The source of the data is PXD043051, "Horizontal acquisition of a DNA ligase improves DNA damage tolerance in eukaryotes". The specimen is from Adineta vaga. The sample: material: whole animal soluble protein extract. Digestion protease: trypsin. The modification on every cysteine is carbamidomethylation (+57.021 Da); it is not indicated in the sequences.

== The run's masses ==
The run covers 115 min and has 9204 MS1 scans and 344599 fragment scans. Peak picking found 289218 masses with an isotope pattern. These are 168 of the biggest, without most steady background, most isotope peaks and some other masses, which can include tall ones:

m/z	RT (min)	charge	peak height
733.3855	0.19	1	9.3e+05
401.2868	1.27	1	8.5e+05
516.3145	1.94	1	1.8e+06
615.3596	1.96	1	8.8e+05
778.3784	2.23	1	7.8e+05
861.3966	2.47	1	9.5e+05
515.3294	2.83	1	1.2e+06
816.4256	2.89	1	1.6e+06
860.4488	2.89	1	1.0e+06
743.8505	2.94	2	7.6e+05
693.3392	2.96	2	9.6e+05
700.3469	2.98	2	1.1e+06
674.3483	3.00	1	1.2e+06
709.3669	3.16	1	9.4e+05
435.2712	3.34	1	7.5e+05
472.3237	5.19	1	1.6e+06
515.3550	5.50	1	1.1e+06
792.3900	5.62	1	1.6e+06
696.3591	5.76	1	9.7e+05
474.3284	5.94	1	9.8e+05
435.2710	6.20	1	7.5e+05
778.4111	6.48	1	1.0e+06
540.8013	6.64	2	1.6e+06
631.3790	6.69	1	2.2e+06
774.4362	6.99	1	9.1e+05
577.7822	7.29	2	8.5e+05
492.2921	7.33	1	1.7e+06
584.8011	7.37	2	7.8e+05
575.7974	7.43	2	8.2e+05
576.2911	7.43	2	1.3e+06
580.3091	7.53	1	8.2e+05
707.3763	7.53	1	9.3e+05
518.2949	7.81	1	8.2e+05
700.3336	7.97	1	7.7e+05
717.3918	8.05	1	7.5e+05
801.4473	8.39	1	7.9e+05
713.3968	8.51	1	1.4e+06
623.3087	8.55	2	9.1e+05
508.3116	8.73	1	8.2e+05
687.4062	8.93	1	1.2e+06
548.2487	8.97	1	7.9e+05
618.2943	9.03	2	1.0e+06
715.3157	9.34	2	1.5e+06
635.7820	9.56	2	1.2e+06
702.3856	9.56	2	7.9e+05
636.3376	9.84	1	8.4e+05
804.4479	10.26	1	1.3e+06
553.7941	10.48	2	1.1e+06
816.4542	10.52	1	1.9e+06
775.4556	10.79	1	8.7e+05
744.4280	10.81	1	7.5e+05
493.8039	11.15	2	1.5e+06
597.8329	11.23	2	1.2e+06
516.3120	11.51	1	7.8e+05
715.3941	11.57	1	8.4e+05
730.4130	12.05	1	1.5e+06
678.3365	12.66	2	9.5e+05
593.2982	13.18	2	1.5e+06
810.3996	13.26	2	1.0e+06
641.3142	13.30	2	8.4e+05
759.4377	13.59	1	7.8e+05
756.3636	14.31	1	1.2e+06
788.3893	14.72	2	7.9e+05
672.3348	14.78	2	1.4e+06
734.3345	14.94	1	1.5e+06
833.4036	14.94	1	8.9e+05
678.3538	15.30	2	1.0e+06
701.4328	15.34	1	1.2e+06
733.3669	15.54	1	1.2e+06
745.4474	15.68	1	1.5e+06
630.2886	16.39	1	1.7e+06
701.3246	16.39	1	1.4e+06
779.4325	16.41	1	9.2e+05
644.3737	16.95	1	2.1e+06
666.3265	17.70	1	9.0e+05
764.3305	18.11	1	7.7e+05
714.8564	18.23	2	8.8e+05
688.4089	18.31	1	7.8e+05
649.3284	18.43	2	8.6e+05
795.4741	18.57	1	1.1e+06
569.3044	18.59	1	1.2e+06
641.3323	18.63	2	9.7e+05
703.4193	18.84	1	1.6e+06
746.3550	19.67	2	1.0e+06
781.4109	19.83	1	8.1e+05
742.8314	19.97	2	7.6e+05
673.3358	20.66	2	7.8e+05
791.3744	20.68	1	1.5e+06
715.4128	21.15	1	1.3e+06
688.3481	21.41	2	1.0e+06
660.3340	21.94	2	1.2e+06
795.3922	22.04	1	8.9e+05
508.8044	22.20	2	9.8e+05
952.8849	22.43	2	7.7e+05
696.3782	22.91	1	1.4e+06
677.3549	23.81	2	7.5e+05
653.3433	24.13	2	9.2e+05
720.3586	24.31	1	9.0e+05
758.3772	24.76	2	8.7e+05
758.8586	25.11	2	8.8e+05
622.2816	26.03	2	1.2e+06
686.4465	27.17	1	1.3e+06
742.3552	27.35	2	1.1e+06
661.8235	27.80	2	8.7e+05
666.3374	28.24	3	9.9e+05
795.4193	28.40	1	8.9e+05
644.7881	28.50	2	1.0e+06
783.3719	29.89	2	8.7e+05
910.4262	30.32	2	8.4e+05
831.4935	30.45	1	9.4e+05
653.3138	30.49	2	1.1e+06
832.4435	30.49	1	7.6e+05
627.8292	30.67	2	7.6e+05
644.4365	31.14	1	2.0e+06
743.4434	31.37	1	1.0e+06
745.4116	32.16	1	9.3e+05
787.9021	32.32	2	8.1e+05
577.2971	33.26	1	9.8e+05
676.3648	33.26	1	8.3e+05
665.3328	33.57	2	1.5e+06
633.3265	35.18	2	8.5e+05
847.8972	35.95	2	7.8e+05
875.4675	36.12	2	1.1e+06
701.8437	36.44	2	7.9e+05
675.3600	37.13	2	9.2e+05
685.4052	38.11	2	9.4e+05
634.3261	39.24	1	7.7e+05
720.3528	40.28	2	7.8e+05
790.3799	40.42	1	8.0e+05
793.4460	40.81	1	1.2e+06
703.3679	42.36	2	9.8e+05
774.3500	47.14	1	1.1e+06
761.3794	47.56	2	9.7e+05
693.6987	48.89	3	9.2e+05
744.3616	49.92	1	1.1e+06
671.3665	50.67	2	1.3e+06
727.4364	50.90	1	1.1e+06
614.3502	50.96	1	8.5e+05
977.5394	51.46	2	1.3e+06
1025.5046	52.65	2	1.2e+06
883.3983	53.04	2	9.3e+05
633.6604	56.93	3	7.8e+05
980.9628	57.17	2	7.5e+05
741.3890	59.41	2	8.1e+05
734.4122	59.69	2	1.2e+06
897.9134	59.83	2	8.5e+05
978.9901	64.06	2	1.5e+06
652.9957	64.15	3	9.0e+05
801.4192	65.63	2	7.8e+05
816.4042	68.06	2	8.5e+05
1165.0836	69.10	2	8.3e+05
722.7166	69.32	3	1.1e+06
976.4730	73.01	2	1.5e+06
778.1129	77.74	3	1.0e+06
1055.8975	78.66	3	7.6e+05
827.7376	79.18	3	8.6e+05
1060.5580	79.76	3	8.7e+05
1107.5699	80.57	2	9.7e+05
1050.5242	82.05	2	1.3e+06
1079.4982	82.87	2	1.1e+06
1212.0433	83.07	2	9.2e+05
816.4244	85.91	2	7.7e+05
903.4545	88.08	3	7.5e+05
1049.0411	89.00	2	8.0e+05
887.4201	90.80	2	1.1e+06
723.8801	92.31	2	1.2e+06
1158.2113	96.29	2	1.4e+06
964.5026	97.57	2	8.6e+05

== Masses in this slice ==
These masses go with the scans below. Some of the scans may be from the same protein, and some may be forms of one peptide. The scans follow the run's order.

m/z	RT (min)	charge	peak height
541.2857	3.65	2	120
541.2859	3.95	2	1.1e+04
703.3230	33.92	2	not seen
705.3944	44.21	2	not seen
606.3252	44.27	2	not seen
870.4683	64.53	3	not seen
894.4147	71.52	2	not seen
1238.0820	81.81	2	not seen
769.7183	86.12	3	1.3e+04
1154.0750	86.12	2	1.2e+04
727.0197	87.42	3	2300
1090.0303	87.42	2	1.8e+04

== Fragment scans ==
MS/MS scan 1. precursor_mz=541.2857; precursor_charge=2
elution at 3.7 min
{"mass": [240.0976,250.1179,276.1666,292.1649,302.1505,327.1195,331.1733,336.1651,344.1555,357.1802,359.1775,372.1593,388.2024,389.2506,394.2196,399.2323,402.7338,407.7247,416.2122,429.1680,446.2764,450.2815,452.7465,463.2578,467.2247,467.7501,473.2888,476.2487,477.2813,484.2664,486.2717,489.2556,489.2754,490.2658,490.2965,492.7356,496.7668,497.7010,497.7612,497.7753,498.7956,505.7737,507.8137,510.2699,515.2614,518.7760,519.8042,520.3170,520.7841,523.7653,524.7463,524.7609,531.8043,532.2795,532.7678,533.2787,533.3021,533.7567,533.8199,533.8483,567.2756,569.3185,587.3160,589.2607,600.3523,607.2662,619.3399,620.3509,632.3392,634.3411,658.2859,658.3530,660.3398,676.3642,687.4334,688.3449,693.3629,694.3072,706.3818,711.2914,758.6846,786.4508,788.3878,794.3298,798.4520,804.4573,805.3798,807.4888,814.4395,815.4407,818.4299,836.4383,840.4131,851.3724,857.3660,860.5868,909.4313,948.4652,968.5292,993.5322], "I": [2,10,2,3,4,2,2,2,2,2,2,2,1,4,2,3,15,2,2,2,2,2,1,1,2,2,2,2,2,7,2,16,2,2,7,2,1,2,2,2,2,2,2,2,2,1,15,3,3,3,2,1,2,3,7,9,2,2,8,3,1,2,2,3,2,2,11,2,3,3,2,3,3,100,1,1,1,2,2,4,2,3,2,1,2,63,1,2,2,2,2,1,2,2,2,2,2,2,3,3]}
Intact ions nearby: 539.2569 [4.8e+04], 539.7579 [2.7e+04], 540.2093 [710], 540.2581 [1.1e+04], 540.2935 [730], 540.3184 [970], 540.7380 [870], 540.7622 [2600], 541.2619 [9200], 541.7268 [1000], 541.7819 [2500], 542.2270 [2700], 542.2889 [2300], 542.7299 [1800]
Match: NYKGETITR
Match confidence: near certain
Fragment annotation: 250.1179 [a2]; 276.1666 [y2]; 292.1649 [int(YK)]; 388.2024 [b3-H2O]; 389.2506 [y3]; 394.2196 [y7-NH3^2+]; 402.7338 [y7^2+]; 416.2122 [int(KGET)]; 484.2664 [y8^2+]; 490.2965 [y4]; 532.2795 [p-H2O^2+]; 532.7678 [p-NH3^2+]; 619.3399 [y5]; 658.3530 [y6-H2O]; 676.3642 [y6]; 786.4508 [y7-H2O]; 788.3878 [b7-H2O]; 804.4573 [y7]

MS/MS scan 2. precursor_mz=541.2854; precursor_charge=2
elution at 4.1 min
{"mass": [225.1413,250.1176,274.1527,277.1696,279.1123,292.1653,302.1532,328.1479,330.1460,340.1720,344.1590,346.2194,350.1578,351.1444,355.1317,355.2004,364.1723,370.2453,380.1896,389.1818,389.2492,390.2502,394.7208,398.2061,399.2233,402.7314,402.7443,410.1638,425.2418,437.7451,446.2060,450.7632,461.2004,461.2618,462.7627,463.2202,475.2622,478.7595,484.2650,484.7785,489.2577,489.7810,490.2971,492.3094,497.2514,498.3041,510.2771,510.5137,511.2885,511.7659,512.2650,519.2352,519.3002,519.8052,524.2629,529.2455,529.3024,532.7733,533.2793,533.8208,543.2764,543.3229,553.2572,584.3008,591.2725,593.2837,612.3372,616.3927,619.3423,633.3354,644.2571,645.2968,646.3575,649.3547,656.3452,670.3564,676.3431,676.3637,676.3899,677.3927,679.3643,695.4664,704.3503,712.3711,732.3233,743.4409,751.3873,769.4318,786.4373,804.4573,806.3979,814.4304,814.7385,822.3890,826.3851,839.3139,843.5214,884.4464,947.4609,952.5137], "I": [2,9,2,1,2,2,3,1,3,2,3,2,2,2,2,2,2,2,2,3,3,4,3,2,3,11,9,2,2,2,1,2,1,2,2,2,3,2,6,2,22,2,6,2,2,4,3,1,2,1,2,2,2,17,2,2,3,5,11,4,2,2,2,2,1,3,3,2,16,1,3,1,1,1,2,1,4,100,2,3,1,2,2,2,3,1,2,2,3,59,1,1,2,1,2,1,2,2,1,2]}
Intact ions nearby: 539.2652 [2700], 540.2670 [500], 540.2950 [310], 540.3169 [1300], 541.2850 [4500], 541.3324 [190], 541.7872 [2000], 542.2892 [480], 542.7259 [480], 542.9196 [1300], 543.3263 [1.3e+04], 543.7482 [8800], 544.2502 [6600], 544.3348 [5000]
Same precursor as scan 1 and at about the same time. The peaks in common include that scan's y3, y4, y5, y6, y7, y7^2+ and y8^2+.
Match: NYKGETITR
Match confidence: near certain
Fragment annotation: 250.1176 [a2]; 292.1653 [int(YK)]; 389.1818 [b3-NH3]; 389.2492 [y3]; 402.7314 [y7^2+]; 446.2060 [b4-NH3]; 475.2622 [y8-H2O^2+]; 484.2650 [y8^2+]; 490.2971 [y4]; 532.7733 [p-NH3^2+]; 619.3423 [y5]; 676.3637 [y6]; 786.4373 [y7-H2O]; 804.4573 [y7]; 806.3979 [b7]

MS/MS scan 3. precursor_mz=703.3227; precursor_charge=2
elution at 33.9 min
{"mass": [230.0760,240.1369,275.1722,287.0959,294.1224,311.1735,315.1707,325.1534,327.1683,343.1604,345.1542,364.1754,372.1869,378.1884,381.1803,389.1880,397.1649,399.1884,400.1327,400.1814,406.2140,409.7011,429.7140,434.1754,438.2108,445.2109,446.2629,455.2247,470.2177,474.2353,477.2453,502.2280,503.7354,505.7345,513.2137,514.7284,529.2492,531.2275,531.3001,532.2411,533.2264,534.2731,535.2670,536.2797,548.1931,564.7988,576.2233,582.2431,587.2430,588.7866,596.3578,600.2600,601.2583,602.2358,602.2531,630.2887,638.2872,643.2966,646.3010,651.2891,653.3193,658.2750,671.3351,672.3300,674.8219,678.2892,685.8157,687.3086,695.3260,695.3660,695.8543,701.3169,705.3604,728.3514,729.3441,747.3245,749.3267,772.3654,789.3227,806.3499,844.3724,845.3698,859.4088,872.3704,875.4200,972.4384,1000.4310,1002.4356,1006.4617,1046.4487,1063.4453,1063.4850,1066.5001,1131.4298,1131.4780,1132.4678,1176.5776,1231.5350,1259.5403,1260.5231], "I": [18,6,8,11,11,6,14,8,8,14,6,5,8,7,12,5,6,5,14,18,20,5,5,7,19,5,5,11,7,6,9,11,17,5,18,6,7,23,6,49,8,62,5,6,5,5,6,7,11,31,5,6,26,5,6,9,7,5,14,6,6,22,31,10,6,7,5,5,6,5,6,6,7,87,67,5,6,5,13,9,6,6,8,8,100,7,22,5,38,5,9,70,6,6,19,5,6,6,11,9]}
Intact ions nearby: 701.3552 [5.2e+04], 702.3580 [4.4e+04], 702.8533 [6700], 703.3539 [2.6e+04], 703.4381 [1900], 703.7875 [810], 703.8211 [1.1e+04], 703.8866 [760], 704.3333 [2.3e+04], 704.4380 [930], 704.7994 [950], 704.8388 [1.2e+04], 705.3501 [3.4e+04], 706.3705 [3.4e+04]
Match: GGDLGMFGHGAMQK
Match confidence: near certain
Fragment annotation: 230.0760 [b3]; 275.1722 [y2]; 325.1534 [b4-H2O]; 343.1604 [b4]; 372.1869 [a5]; 389.1880 [y3-NH3]; 397.1649 [int(HGAM)]; 400.1814 [b5]; 406.2140 [y3]; 438.2108 [y8^2+]; 477.2453 [y4]; 503.7354 [y9^2+]; 513.2137 [b6-H2O]; 531.2275 [b6]; 532.2411 [y10^2+]; 534.2731 [y5]; 588.7866 [y11^2+]; 646.3010 [y12^2+]; 671.3351 [y6]; 674.8219 [y13^2+]; 678.2892 [b7]; 728.3514 [y7]; 872.3704 [b9]; 875.4200 [y8]; 972.4384 [a11]; 1000.4310 [b11]; 1006.4617 [y9]; 1046.4487 [y10-NH3]; 1063.4850 [y10]; 1131.4780 [b12]; 1176.5776 [y11]; 1231.5350 [a13]; 1259.5403 [b13]

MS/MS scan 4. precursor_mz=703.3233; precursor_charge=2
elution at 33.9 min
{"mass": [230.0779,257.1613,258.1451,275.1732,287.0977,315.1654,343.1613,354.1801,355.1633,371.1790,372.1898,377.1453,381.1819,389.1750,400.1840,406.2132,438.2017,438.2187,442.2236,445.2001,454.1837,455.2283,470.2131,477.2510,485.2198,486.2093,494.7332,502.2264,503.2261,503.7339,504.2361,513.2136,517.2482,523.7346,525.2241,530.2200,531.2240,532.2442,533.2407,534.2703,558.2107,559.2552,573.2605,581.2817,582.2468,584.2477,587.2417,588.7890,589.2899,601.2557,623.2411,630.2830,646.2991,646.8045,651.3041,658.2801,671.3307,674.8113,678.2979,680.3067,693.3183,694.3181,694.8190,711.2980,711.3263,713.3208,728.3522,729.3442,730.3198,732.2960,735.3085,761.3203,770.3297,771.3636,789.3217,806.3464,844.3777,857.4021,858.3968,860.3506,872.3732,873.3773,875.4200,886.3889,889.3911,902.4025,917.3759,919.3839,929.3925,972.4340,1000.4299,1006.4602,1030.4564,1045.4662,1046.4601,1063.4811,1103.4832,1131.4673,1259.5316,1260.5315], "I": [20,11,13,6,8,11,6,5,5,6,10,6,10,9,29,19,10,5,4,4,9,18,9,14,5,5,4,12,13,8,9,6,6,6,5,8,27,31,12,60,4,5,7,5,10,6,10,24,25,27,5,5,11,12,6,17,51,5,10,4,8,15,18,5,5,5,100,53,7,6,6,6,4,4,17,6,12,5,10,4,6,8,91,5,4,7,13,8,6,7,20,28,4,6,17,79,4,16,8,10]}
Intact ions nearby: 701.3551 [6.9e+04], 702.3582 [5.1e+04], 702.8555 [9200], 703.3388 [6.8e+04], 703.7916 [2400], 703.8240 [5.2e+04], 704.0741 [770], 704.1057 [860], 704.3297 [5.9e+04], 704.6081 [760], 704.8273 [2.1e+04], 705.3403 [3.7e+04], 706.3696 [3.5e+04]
The same precursor as scan 3 and at about the same time. Shared peaks include scan 3's y8^2+, y9, y9^2+, y10, y10^2+, y11^2+, y12^2+ and y13^2+.
Match: GGDLGMFGHGAMQK
Match confidence: near certain
Fragment annotation: 230.0779 [b3]; 257.1613 [y2-H2O]; 258.1451 [y2-NH3]; 275.1732 [y2]; 315.1654 [a4]; 343.1613 [b4]; 372.1898 [a5]; 400.1840 [b5]; 406.2132 [y3]; 438.2187 [y8^2+]; 477.2510 [y4]; 503.2261 [a6]; 503.7339 [y9^2+]; 504.2361 [y9^2+ 13C]; 513.2136 [b6-H2O]; 517.2482 [y5-NH3]; 523.7346 [y10-NH3^2+]; 531.2240 [b6]; 532.2442 [y10^2+]; 534.2703 [y5]; 588.7890 [y11^2+]; 589.2899 [y11^2+ 13C]; 646.2991 [y12^2+]; 646.8045 [y12^2+ 13C]; 671.3307 [y6]; 674.8113 [y13^2+]; 678.2979 [b7]; 694.3181 [p-H2O^2+]; 694.8190 [p-H2O^2+ 13C]; 711.3263 [y7-NH3]; 728.3522 [y7]; 735.3085 [b8]; 844.3777 [a9]; 858.3968 [y8-NH3]; 872.3732 [b9]; 875.4200 [y8]; 929.3925 [b10]; 972.4340 [a11]; 1000.4299 [b11]; 1006.4602 [y9]; 1046.4601 [y10-NH3]; 1063.4811 [y10]; 1103.4832 [a12]; 1131.4673 [b12]; 1259.5316 [b13]; 1260.5315 [b13 13C]

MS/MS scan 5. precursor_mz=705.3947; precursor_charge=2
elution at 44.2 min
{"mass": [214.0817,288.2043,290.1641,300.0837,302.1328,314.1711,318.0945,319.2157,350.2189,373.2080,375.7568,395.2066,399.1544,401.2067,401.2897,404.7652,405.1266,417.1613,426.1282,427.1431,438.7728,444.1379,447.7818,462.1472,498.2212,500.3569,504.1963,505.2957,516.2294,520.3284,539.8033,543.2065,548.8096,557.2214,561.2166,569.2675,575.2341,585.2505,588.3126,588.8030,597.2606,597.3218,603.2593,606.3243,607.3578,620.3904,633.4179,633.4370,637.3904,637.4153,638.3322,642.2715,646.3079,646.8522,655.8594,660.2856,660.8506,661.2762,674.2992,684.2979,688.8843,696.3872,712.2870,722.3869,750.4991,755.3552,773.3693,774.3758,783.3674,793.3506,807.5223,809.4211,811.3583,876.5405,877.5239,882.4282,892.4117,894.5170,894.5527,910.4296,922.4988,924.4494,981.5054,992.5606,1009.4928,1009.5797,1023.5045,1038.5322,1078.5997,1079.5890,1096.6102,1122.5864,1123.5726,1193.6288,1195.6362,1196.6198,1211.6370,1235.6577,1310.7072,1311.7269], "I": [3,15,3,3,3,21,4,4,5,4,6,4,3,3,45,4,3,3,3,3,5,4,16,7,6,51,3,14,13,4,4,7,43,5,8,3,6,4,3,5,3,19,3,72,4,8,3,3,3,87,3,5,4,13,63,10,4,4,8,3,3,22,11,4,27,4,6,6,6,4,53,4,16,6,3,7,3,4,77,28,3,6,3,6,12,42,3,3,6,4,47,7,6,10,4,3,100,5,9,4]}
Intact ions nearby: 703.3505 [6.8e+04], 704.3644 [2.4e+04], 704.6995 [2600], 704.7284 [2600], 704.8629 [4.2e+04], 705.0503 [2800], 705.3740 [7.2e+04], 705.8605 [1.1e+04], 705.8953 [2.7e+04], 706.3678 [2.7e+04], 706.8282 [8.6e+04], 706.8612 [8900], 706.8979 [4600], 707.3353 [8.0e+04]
Match: VVDSDSGLHVILR
Match confidence: near certain
Fragment annotation: 288.2043 [y2]; 300.0837 [int(DSD-H2O)]; 302.1328 [int(VDS)]; 314.1711 [b3]; 318.0945 [int(DSD)]; 350.2189 [int(LHV)]; 373.2080 [a4]; 375.7568 [y6^2+]; 395.2066 [int(SGLH)]; 401.2067 [b4]; 401.2897 [y3]; 405.1266 [int(DSDS)]; 417.1613 [int(VDSD)]; 438.7728 [y8-H2O^2+]; 447.7818 [y8^2+]; 498.2212 [b5-H2O]; 500.3569 [y4]; 505.2957 [y9^2+]; 516.2294 [b5]; 539.8033 [y10-H2O^2+]; 548.8096 [y10^2+]; 585.2505 [b6-H2O]; 597.3218 [y11-H2O^2+]; 603.2593 [b6]; 606.3243 [y11^2+]; 620.3904 [y5-NH3]; 637.4153 [y5]; 642.2715 [b7-H2O]; 646.8522 [y12-H2O^2+]; 655.8594 [y12^2+]; 660.2856 [b7]; 696.3872 [p-H2O^2+]; 750.4991 [y6]; 755.3552 [b8-H2O]; 773.3693 [b8]; 807.5223 [y7]; 876.5405 [y8-H2O]; 877.5239 [y8-NH3]; 882.4282 [a9]; 892.4117 [b9-H2O]; 894.5527 [y8]; 910.4296 [b9]; 981.5054 [a10]; 992.5606 [y9-NH3]; 1009.4928 [b10]; 1009.5797 [y9]; 1078.5997 [y10-H2O]; 1079.5890 [y10-NH3]; 1096.6102 [y10]; 1122.5864 [b11]; 1193.6288 [y11-H2O]; 1211.6370 [y11]; 1235.6577 [b12]; 1310.7072 [y12]

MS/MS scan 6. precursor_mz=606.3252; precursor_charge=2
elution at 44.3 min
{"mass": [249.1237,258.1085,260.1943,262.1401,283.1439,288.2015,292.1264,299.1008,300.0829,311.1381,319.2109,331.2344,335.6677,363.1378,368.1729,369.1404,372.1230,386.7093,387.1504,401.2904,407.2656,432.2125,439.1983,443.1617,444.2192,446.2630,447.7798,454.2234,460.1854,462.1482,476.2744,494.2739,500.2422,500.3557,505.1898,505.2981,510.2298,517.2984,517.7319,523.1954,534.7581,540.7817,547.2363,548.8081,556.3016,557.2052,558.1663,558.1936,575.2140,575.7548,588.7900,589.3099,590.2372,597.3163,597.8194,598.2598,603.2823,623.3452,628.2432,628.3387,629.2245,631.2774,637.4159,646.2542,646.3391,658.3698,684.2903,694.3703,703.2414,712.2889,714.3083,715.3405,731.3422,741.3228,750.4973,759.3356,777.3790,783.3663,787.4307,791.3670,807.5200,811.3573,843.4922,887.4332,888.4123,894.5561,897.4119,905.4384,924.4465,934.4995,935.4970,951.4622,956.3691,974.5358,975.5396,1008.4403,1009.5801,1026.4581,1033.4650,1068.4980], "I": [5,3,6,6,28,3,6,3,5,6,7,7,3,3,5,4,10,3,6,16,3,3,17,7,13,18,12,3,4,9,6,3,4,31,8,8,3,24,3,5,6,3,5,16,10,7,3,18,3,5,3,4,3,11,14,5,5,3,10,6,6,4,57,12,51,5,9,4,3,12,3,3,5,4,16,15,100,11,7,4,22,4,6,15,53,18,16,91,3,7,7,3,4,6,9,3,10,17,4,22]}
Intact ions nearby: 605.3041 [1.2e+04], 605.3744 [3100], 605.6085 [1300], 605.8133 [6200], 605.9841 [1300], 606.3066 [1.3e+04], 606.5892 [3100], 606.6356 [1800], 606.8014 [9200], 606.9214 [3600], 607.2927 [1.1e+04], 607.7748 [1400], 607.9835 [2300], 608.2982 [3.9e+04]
Relative to scan 5, the neutral mass is about 198.14 Da lighter. Shared peaks include scan 5's y5, y6, y7, y8, y8^2+, y9, y9^2+ and y10^2+. Moved by the same mass: that scan's b7 to 462.1482 (b5 here), b9 to 712.2889 (b7 here), b10 to 811.3573 (b8 here), b11 to 924.4465 (b9 here).
Match: DSDSGLHVILR
Match confidence: near certain
Fragment annotation: 288.2015 [y2]; 300.0829 [b3-H2O]; 319.2109 [y5^2+]; 401.2904 [y3]; 447.7798 [y8^2+]; 462.1482 [b5]; 500.3557 [y4]; 505.2981 [y9^2+]; 548.8081 [y10^2+]; 597.3163 [p-H2O^2+]; 597.8194 [p-H2O^2+ 13C]; 637.4159 [y5]; 684.2903 [a7]; 712.2889 [b7]; 750.4973 [y6]; 783.3663 [a8]; 807.5200 [y7]; 811.3573 [b8]; 894.5561 [y8]; 924.4465 [b9]; 1009.5801 [y9]

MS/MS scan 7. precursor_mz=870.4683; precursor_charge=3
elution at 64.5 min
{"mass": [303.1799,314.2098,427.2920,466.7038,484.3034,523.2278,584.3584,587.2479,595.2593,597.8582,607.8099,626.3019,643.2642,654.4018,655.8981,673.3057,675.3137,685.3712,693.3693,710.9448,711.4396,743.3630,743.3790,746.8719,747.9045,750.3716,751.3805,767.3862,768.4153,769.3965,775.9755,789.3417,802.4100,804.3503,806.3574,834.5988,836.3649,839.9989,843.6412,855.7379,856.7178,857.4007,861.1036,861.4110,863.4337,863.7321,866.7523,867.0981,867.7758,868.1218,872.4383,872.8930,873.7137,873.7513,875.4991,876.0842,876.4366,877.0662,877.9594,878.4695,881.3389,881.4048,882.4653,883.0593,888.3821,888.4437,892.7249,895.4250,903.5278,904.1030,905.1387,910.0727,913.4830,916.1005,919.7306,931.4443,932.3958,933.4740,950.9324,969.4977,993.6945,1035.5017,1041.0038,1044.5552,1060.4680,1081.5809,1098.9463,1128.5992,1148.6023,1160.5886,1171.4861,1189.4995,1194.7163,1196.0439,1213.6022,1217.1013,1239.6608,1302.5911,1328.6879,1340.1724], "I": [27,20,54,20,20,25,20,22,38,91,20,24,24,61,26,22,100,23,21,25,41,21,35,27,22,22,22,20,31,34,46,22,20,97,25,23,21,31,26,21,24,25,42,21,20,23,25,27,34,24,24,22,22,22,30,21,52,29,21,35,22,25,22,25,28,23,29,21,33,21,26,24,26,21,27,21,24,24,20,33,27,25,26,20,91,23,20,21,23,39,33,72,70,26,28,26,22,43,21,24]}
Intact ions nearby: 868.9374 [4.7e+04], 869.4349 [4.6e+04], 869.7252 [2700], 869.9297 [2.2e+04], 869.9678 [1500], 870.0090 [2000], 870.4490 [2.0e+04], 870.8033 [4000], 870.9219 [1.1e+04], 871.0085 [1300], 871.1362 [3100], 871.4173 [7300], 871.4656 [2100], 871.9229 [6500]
Match: TVILLKPNSDLLIEQQEQDEQR
Match confidence: near certain
Fragment annotation: 303.1799 [y2]; 314.2098 [b3]; 427.2920 [b4]; 466.7038 [y7^2+]; 595.2593 [y9^2+]; 597.8582 [b11^2+]; 654.4018 [b12^2+]; 675.3137 [y5]; 710.9448 [b13^2+]; 804.3503 [y6]; 857.4007 [y14-NH3^2+]; 903.5278 [b16^2+]; 932.3958 [y7]; 1035.5017 [y17^2+]; 1060.4680 [y8]; 1148.6023 [y19^2+]; 1171.4861 [y9-H2O]; 1189.4995 [y9]; 1194.7163 [b11]; 1302.5911 [y10]

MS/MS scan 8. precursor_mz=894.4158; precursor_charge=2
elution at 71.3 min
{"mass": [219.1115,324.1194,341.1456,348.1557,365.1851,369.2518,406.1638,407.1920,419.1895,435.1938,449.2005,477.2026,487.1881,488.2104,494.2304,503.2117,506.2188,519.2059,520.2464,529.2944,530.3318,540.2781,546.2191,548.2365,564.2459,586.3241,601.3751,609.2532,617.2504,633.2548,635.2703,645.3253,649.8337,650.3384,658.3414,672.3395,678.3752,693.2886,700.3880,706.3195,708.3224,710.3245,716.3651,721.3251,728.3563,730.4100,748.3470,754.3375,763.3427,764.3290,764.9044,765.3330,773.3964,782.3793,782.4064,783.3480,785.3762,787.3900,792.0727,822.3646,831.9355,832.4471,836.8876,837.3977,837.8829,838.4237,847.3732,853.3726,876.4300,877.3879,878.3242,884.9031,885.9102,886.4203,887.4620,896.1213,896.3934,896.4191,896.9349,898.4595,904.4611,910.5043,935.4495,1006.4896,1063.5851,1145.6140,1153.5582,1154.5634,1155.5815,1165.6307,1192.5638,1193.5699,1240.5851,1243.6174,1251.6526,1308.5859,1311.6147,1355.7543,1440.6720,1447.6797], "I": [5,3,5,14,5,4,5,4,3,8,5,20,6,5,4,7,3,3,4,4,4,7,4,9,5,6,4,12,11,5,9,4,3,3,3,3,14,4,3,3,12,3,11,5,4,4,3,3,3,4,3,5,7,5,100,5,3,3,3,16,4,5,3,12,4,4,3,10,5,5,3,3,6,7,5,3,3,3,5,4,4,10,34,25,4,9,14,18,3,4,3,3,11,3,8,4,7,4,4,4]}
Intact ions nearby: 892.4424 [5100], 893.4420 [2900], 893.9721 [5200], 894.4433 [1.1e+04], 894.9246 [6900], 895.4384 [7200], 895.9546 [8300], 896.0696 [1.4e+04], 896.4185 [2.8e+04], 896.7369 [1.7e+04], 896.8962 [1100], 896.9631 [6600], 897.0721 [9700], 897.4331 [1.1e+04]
Match: AFEEASFALNVDEMSK
Match confidence: near certain
Fragment annotation: 219.1115 [b2]; 348.1557 [b3]; 365.1851 [y3]; 406.1638 [int(FEE)]; 449.2005 [a4]; 477.2026 [b4]; 494.2304 [y4]; 548.2365 [b5]; 609.2532 [y5]; 617.2504 [b6-H2O]; 635.2703 [b6]; 708.3224 [y6]; 764.3290 [b7-H2O]; 822.3646 [y7]; 853.3726 [b8]; 885.9102 [p-NH3^2+]; 935.4495 [y8]; 1006.4896 [y9]; 1153.5582 [y10]; 1154.5634 [y10 13C]; 1240.5851 [y11]; 1311.6147 [y12]; 1440.6720 [y13]

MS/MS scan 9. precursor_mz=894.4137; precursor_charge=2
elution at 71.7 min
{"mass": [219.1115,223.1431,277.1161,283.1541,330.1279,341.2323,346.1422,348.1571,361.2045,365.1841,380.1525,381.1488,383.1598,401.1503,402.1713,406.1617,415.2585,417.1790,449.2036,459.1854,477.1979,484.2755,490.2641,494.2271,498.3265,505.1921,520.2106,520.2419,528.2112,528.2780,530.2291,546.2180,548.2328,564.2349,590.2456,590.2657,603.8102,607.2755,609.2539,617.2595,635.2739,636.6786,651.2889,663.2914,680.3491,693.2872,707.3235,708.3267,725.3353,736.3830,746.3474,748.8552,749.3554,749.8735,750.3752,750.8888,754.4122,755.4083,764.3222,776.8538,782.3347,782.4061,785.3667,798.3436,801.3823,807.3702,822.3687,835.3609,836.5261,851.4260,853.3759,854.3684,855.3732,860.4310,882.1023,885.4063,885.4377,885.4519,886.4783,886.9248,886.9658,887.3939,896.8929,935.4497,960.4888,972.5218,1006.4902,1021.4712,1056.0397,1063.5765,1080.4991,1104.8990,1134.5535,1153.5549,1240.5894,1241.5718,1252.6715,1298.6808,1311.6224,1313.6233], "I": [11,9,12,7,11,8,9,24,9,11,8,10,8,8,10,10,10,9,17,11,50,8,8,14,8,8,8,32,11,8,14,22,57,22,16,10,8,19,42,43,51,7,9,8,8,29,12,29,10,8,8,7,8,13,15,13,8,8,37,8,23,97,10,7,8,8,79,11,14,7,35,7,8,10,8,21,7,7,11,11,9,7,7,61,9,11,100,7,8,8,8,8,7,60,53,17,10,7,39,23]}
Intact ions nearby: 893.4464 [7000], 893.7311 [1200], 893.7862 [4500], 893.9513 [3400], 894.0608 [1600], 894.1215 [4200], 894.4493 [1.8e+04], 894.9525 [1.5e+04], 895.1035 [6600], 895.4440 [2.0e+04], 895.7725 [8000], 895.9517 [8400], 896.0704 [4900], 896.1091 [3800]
The same precursor as scan 8 and at about the same time. The peaks in common include that scan's y5, y6, y7, y8, y9, y10, y11 and y12.
Match: AFEEASFALNVDEMSK
Match confidence: near certain
Fragment annotation: 219.1115 [b2]; 277.1161 [int(FE)]; 330.1279 [int(EEA)]; 348.1571 [b3]; 365.1841 [y3]; 406.1617 [int(FEE)]; 449.2036 [a4]; 459.1854 [b4-H2O]; 477.1979 [b4]; 494.2271 [y4]; 520.2419 [a5]; 530.2291 [b5-H2O]; 548.2328 [b5]; 607.2755 [a6]; 609.2539 [y5]; 617.2595 [b6-H2O]; 635.2739 [b6]; 708.3267 [y6]; 764.3222 [b7-H2O]; 776.8538 [y14-NH3^2+]; 782.3347 [b7]; 785.3667 [y14^2+]; 822.3687 [y7]; 835.3609 [b8-H2O]; 853.3759 [b8]; 885.4063 [p-H2O^2+]; 935.4497 [y8]; 1006.4902 [y9]; 1080.4991 [b10]; 1153.5549 [y10]; 1240.5894 [y11]; 1311.6224 [y12]

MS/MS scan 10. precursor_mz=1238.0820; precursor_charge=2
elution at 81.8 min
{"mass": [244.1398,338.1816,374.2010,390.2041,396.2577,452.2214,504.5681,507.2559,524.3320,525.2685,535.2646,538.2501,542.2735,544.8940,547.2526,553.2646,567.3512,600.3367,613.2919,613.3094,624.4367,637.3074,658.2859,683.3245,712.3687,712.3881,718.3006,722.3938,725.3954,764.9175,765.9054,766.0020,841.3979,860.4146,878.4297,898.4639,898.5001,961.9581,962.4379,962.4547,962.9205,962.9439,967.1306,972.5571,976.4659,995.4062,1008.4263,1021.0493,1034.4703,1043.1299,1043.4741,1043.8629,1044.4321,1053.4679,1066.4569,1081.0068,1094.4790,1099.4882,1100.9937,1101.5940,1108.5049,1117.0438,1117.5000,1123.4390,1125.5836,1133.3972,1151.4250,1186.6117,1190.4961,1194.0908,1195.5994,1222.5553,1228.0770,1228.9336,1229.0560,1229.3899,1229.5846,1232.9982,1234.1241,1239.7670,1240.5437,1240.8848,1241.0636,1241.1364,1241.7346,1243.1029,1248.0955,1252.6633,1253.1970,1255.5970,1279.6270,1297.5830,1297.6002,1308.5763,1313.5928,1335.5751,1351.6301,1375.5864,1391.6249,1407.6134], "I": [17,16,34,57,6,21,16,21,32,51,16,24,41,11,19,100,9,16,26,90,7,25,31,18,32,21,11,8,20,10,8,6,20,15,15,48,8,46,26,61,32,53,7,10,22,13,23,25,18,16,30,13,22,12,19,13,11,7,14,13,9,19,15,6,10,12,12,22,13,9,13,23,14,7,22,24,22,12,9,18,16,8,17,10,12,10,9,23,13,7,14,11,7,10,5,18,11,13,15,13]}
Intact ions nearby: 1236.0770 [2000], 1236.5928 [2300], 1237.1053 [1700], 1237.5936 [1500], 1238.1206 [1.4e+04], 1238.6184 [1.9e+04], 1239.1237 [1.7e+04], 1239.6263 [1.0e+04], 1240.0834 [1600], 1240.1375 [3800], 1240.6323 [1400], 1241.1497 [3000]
Match: EIFYPVEDNDENLGQVAFGYR
Match confidence: likely
Fragment annotation: 338.1816 [y2]; 390.2041 [b3]; 525.2685 [a4]; 542.2735 [y4]; 553.2646 [b4]; 613.3094 [y5]; 712.3687 [y6]; 860.4146 [b7-H2O]; 878.4297 [b7]; 961.9581 [y17^2+]; 962.4547 [y17^2+ 13C]; 1034.4703 [y18-H2O^2+]; 1043.4741 [y18^2+]; 1108.5049 [y19-NH3^2+]; 1229.0560 [p-H2O^2+]; 1351.6301 [y12-NH3]

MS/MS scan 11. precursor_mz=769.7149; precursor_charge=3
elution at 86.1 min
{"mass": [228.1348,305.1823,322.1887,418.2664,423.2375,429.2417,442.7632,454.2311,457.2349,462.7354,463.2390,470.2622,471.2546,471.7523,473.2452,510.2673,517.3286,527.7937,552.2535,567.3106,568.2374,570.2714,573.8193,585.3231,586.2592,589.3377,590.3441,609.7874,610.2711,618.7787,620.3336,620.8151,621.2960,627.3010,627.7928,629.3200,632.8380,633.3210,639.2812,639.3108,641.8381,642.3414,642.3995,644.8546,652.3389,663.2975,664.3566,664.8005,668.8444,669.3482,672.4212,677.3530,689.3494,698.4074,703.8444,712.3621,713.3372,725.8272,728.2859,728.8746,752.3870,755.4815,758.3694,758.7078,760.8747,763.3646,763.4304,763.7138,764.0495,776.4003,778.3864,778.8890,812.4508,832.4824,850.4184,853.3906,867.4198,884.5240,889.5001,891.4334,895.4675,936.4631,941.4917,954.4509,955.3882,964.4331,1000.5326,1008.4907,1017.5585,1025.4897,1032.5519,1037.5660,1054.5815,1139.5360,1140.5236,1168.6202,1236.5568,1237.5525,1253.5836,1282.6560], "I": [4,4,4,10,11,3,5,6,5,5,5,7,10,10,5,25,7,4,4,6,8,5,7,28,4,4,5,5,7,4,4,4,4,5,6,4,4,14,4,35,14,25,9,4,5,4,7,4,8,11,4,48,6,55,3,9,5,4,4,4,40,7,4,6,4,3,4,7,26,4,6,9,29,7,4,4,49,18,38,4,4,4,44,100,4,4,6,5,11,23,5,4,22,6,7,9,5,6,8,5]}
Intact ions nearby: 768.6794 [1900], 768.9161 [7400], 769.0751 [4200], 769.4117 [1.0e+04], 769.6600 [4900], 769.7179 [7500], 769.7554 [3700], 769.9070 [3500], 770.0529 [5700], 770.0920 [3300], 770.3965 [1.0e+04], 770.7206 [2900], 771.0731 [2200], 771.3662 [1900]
Match: KLDDIINELNNASDLESTFR
Match confidence: very likely
Fragment annotation: 228.1348 [int(IN)]; 322.1887 [y2]; 423.2375 [y3]; 454.2311 [b4-H2O]; 462.7354 [b8-NH3^2+]; 463.2390 [b8-NH3^2+ 13C]; 470.2622 [int(IINE)]; 471.2546 [b8^2+]; 471.7523 [b8^2+ 13C]; 510.2673 [y4]; 527.7937 [b9^2+]; 567.3106 [b5-H2O]; 570.2714 [y10^2+]; 585.3231 [b5]; 618.7787 [y11-NH3^2+]; 621.2960 [y5-H2O]; 627.3010 [y11^2+]; 632.8380 [b11-H2O^2+]; 633.3210 [b11-NH3^2+]; 639.3108 [y5]; 641.8381 [b11^2+]; 668.8444 [b12-NH3^2+]; 669.3482 [b12-NH3^2+ 13C]; 677.3530 [b12^2+]; 698.4074 [b6]; 712.3621 [b13-NH3^2+]; 752.3870 [y6]; 763.7138 [p-H2O^3+]; 764.0495 [p-NH3^3+]; 778.3864 [b14^2+]; 778.8890 [b14^2+ 13C]; 812.4508 [b7]; 867.4198 [y7]; 941.4917 [b8]; 954.4509 [y8]; 1025.4897 [y9]; 1037.5660 [b9-NH3]; 1054.5815 [b9]; 1139.5360 [y10]; 1168.6202 [b10]; 1236.5568 [y11-NH3]; 1237.5525 [y11-NH3 13C]; 1253.5836 [y11]; 1282.6560 [b11]

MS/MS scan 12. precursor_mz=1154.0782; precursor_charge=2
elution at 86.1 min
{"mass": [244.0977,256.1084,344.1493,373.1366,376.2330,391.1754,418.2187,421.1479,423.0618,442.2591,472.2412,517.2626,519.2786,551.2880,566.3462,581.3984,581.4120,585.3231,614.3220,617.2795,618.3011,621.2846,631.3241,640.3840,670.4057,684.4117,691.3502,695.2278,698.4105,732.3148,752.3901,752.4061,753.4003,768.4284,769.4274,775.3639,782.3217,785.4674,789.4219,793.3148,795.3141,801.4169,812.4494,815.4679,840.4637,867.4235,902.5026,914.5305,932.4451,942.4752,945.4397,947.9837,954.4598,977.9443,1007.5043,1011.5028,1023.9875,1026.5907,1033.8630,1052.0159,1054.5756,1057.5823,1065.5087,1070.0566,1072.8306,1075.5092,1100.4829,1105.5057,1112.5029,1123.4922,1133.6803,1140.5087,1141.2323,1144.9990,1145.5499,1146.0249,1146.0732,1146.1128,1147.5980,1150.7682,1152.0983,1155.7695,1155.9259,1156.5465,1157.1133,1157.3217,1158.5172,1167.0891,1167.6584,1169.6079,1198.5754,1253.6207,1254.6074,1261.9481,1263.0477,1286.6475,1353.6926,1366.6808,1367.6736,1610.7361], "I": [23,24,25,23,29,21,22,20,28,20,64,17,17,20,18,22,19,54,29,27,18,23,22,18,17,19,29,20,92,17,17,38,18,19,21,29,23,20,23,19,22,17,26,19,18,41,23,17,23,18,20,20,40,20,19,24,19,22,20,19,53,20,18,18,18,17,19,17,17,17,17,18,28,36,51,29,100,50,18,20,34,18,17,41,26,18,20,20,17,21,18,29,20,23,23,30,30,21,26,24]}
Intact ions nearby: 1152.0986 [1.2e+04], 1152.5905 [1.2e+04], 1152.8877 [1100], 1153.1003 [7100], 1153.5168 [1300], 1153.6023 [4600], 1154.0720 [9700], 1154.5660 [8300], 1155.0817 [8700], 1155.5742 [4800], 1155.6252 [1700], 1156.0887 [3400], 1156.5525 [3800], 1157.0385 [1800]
The same neutral mass as scan 11, at another charge and at about the same time. The peaks in common include that scan's b5, b6, b7, b9, y6, y7 and y8.
Match: KLDDIINELNNASDLESTFR
Match confidence: very likely
Fragment annotation: 472.2412 [b4]; 585.3231 [b5]; 698.4105 [b6]; 752.3901 [y6]; 812.4494 [b7]; 867.4235 [y7]; 954.4598 [y8]; 1054.5756 [b9]; 1145.5499 [p-NH3^2+]; 1353.6926 [b12]; 1366.6808 [y12]; 1367.6736 [y12 13C]

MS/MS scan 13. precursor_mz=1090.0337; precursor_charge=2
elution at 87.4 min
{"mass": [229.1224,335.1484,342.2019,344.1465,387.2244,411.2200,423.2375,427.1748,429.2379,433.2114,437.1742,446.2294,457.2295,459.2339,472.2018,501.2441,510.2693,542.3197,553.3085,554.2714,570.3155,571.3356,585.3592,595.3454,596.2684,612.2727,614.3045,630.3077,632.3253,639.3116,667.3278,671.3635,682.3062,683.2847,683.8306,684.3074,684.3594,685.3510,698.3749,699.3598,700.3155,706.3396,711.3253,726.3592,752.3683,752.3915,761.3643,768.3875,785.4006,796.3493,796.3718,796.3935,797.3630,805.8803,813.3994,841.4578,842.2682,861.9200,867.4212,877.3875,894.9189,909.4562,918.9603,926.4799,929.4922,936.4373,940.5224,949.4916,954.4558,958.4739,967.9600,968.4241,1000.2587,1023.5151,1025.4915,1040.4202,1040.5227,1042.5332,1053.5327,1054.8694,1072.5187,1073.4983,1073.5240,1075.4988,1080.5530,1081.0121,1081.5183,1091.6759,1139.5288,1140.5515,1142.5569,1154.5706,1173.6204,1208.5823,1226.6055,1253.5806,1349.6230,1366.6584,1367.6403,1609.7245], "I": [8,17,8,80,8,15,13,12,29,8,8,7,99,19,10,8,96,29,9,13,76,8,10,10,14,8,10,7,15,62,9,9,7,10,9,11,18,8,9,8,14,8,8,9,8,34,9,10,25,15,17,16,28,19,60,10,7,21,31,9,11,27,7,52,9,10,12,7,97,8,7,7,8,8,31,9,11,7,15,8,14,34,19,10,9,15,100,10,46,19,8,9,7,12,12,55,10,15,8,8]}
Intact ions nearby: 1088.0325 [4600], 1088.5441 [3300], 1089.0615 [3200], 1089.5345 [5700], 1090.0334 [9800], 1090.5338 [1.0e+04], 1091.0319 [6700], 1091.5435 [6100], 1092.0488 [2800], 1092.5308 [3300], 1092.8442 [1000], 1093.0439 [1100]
Compared with scan 11, the neutral mass is about 128.07 Da lighter. Shared peaks include scan 11's y4, y5, y6, y7, y8, y9, y10 and y11. Moved by the same mass: scan 11's b11 to 1154.5706 (b10 here).
Match: LDDIINELNNASDLESTFR
Match confidence: near certain
Fragment annotation: 229.1224 [b2]; 342.2019 [int(DII)]; 344.1465 [b3]; 423.2375 [y3]; 429.2379 [a4]; 457.2295 [b4]; 510.2693 [y4]; 542.3197 [a5]; 570.3155 [b5]; 639.3116 [y5]; 667.3278 [b6-NH3]; 683.8306 [y12^2+]; 684.3594 [b6]; 752.3915 [y6]; 785.4006 [a7]; 796.3718 [b7-NH3]; 813.3994 [b7]; 861.9200 [y15^2+]; 867.4212 [y7]; 909.4562 [b8-NH3]; 926.4799 [b8]; 936.4373 [y8-H2O]; 954.4558 [y8]; 1023.5151 [b9-NH3]; 1025.4915 [y9]; 1040.5227 [b9]; 1081.0121 [p-H2O^2+]; 1081.5183 [p-NH3^2+]; 1139.5288 [y10]; 1154.5706 [b10]; 1208.5823 [b11-NH3]; 1253.5806 [y11]; 1349.6230 [y12-NH3]; 1366.6584 [y12]; 1609.7245 [y14]

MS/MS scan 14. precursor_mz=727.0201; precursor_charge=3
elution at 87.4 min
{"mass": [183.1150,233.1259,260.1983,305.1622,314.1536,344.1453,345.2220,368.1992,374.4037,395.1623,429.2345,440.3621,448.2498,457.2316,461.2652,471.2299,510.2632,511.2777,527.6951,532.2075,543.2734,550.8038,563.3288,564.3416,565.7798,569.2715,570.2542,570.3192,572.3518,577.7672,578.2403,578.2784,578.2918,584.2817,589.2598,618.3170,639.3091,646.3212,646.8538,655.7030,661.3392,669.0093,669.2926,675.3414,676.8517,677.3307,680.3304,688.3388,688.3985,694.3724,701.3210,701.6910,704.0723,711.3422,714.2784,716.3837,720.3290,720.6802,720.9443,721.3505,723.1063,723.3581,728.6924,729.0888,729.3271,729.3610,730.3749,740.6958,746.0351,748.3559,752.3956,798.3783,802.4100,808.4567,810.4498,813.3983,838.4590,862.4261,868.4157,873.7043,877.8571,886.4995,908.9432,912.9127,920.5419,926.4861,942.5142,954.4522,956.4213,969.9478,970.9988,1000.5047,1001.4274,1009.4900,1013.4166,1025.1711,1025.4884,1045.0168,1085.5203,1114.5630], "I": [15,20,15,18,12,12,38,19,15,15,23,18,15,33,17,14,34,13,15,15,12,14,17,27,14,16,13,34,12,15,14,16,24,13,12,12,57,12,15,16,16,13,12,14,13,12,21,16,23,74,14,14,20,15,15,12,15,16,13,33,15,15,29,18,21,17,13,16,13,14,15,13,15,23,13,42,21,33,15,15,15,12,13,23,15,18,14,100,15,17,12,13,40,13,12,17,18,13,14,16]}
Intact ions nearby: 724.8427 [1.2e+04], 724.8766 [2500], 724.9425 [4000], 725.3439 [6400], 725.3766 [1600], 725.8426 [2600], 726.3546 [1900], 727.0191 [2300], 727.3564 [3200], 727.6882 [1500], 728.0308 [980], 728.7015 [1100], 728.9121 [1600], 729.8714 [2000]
Same neutral mass as scan 13, in a different charge state and at about the same time. The peaks in common include that scan's b5, b7, b8, y4, y5, y6, y8 and y9.
Match: LDDIINELNNASDLESTFR
Match confidence: near certain
Fragment annotation: 305.1622 [y2-NH3]; 344.1453 [b3]; 429.2345 [a4]; 457.2316 [b4]; 510.2632 [y4]; 570.3192 [b5]; 639.3091 [y5]; 721.3505 [p-NH3^3+]; 748.3559 [y13^2+]; 752.3956 [y6]; 813.3983 [b7]; 926.4861 [b8]; 954.4522 [y8]; 1025.4884 [y9]

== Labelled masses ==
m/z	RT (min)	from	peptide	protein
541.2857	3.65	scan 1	NYKGETITR	Peptidyl-prolyl cis-trans isomerase (A0A818PRX7)
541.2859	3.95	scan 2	NYKGETITR	Peptidyl-prolyl cis-trans isomerase (A0A818PRX7)
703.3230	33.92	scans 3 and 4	GGDLGMFGHGAMQK	Peptidyl-prolyl cis-trans isomerase (A0A818PRX7)
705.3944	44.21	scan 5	VVDSDSGLHVILR	Peptidyl-prolyl cis-trans isomerase (A0A818PRX7)
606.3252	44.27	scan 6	DSDSGLHVILR	Peptidyl-prolyl cis-trans isomerase (A0A818PRX7)
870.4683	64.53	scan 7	TVILLKPNSDLLIEQQEQDEQR	Peptidase M16 N-terminal domain-containing protein (A0A813NFM0)
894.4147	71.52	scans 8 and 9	AFEEASFALNVDEMSK	a variant or close relative of Peptidyl-prolyl cis-trans isomerase (A0A818PRX7)
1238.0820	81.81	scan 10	EIFYPVEDNDENLGQVAFGYR (uncertain)	Peptidase M16 N-terminal domain-containing protein (A0A813NFM0), if the peptide is right
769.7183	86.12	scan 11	KLDDIINELNNASDLESTFR	Peptidyl-prolyl cis-trans isomerase (A0A818PRX7)
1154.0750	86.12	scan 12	KLDDIINELNNASDLESTFR	Peptidyl-prolyl cis-trans isomerase (A0A818PRX7)
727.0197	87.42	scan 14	LDDIINELNNASDLESTFR	Peptidyl-prolyl cis-trans isomerase (A0A818PRX7)
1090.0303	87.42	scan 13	LDDIINELNNASDLESTFR	Peptidyl-prolyl cis-trans isomerase (A0A818PRX7)

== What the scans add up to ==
- Scans 1, 2, 3, 4, 5, 6, 8, 9, 11, 12, 13 and 14: 7 peptides of Peptidyl-prolyl cis-trans isomerase (IZO911_LOCUS27338, A0A818PRX7, Adineta steineri) or of its close relatives.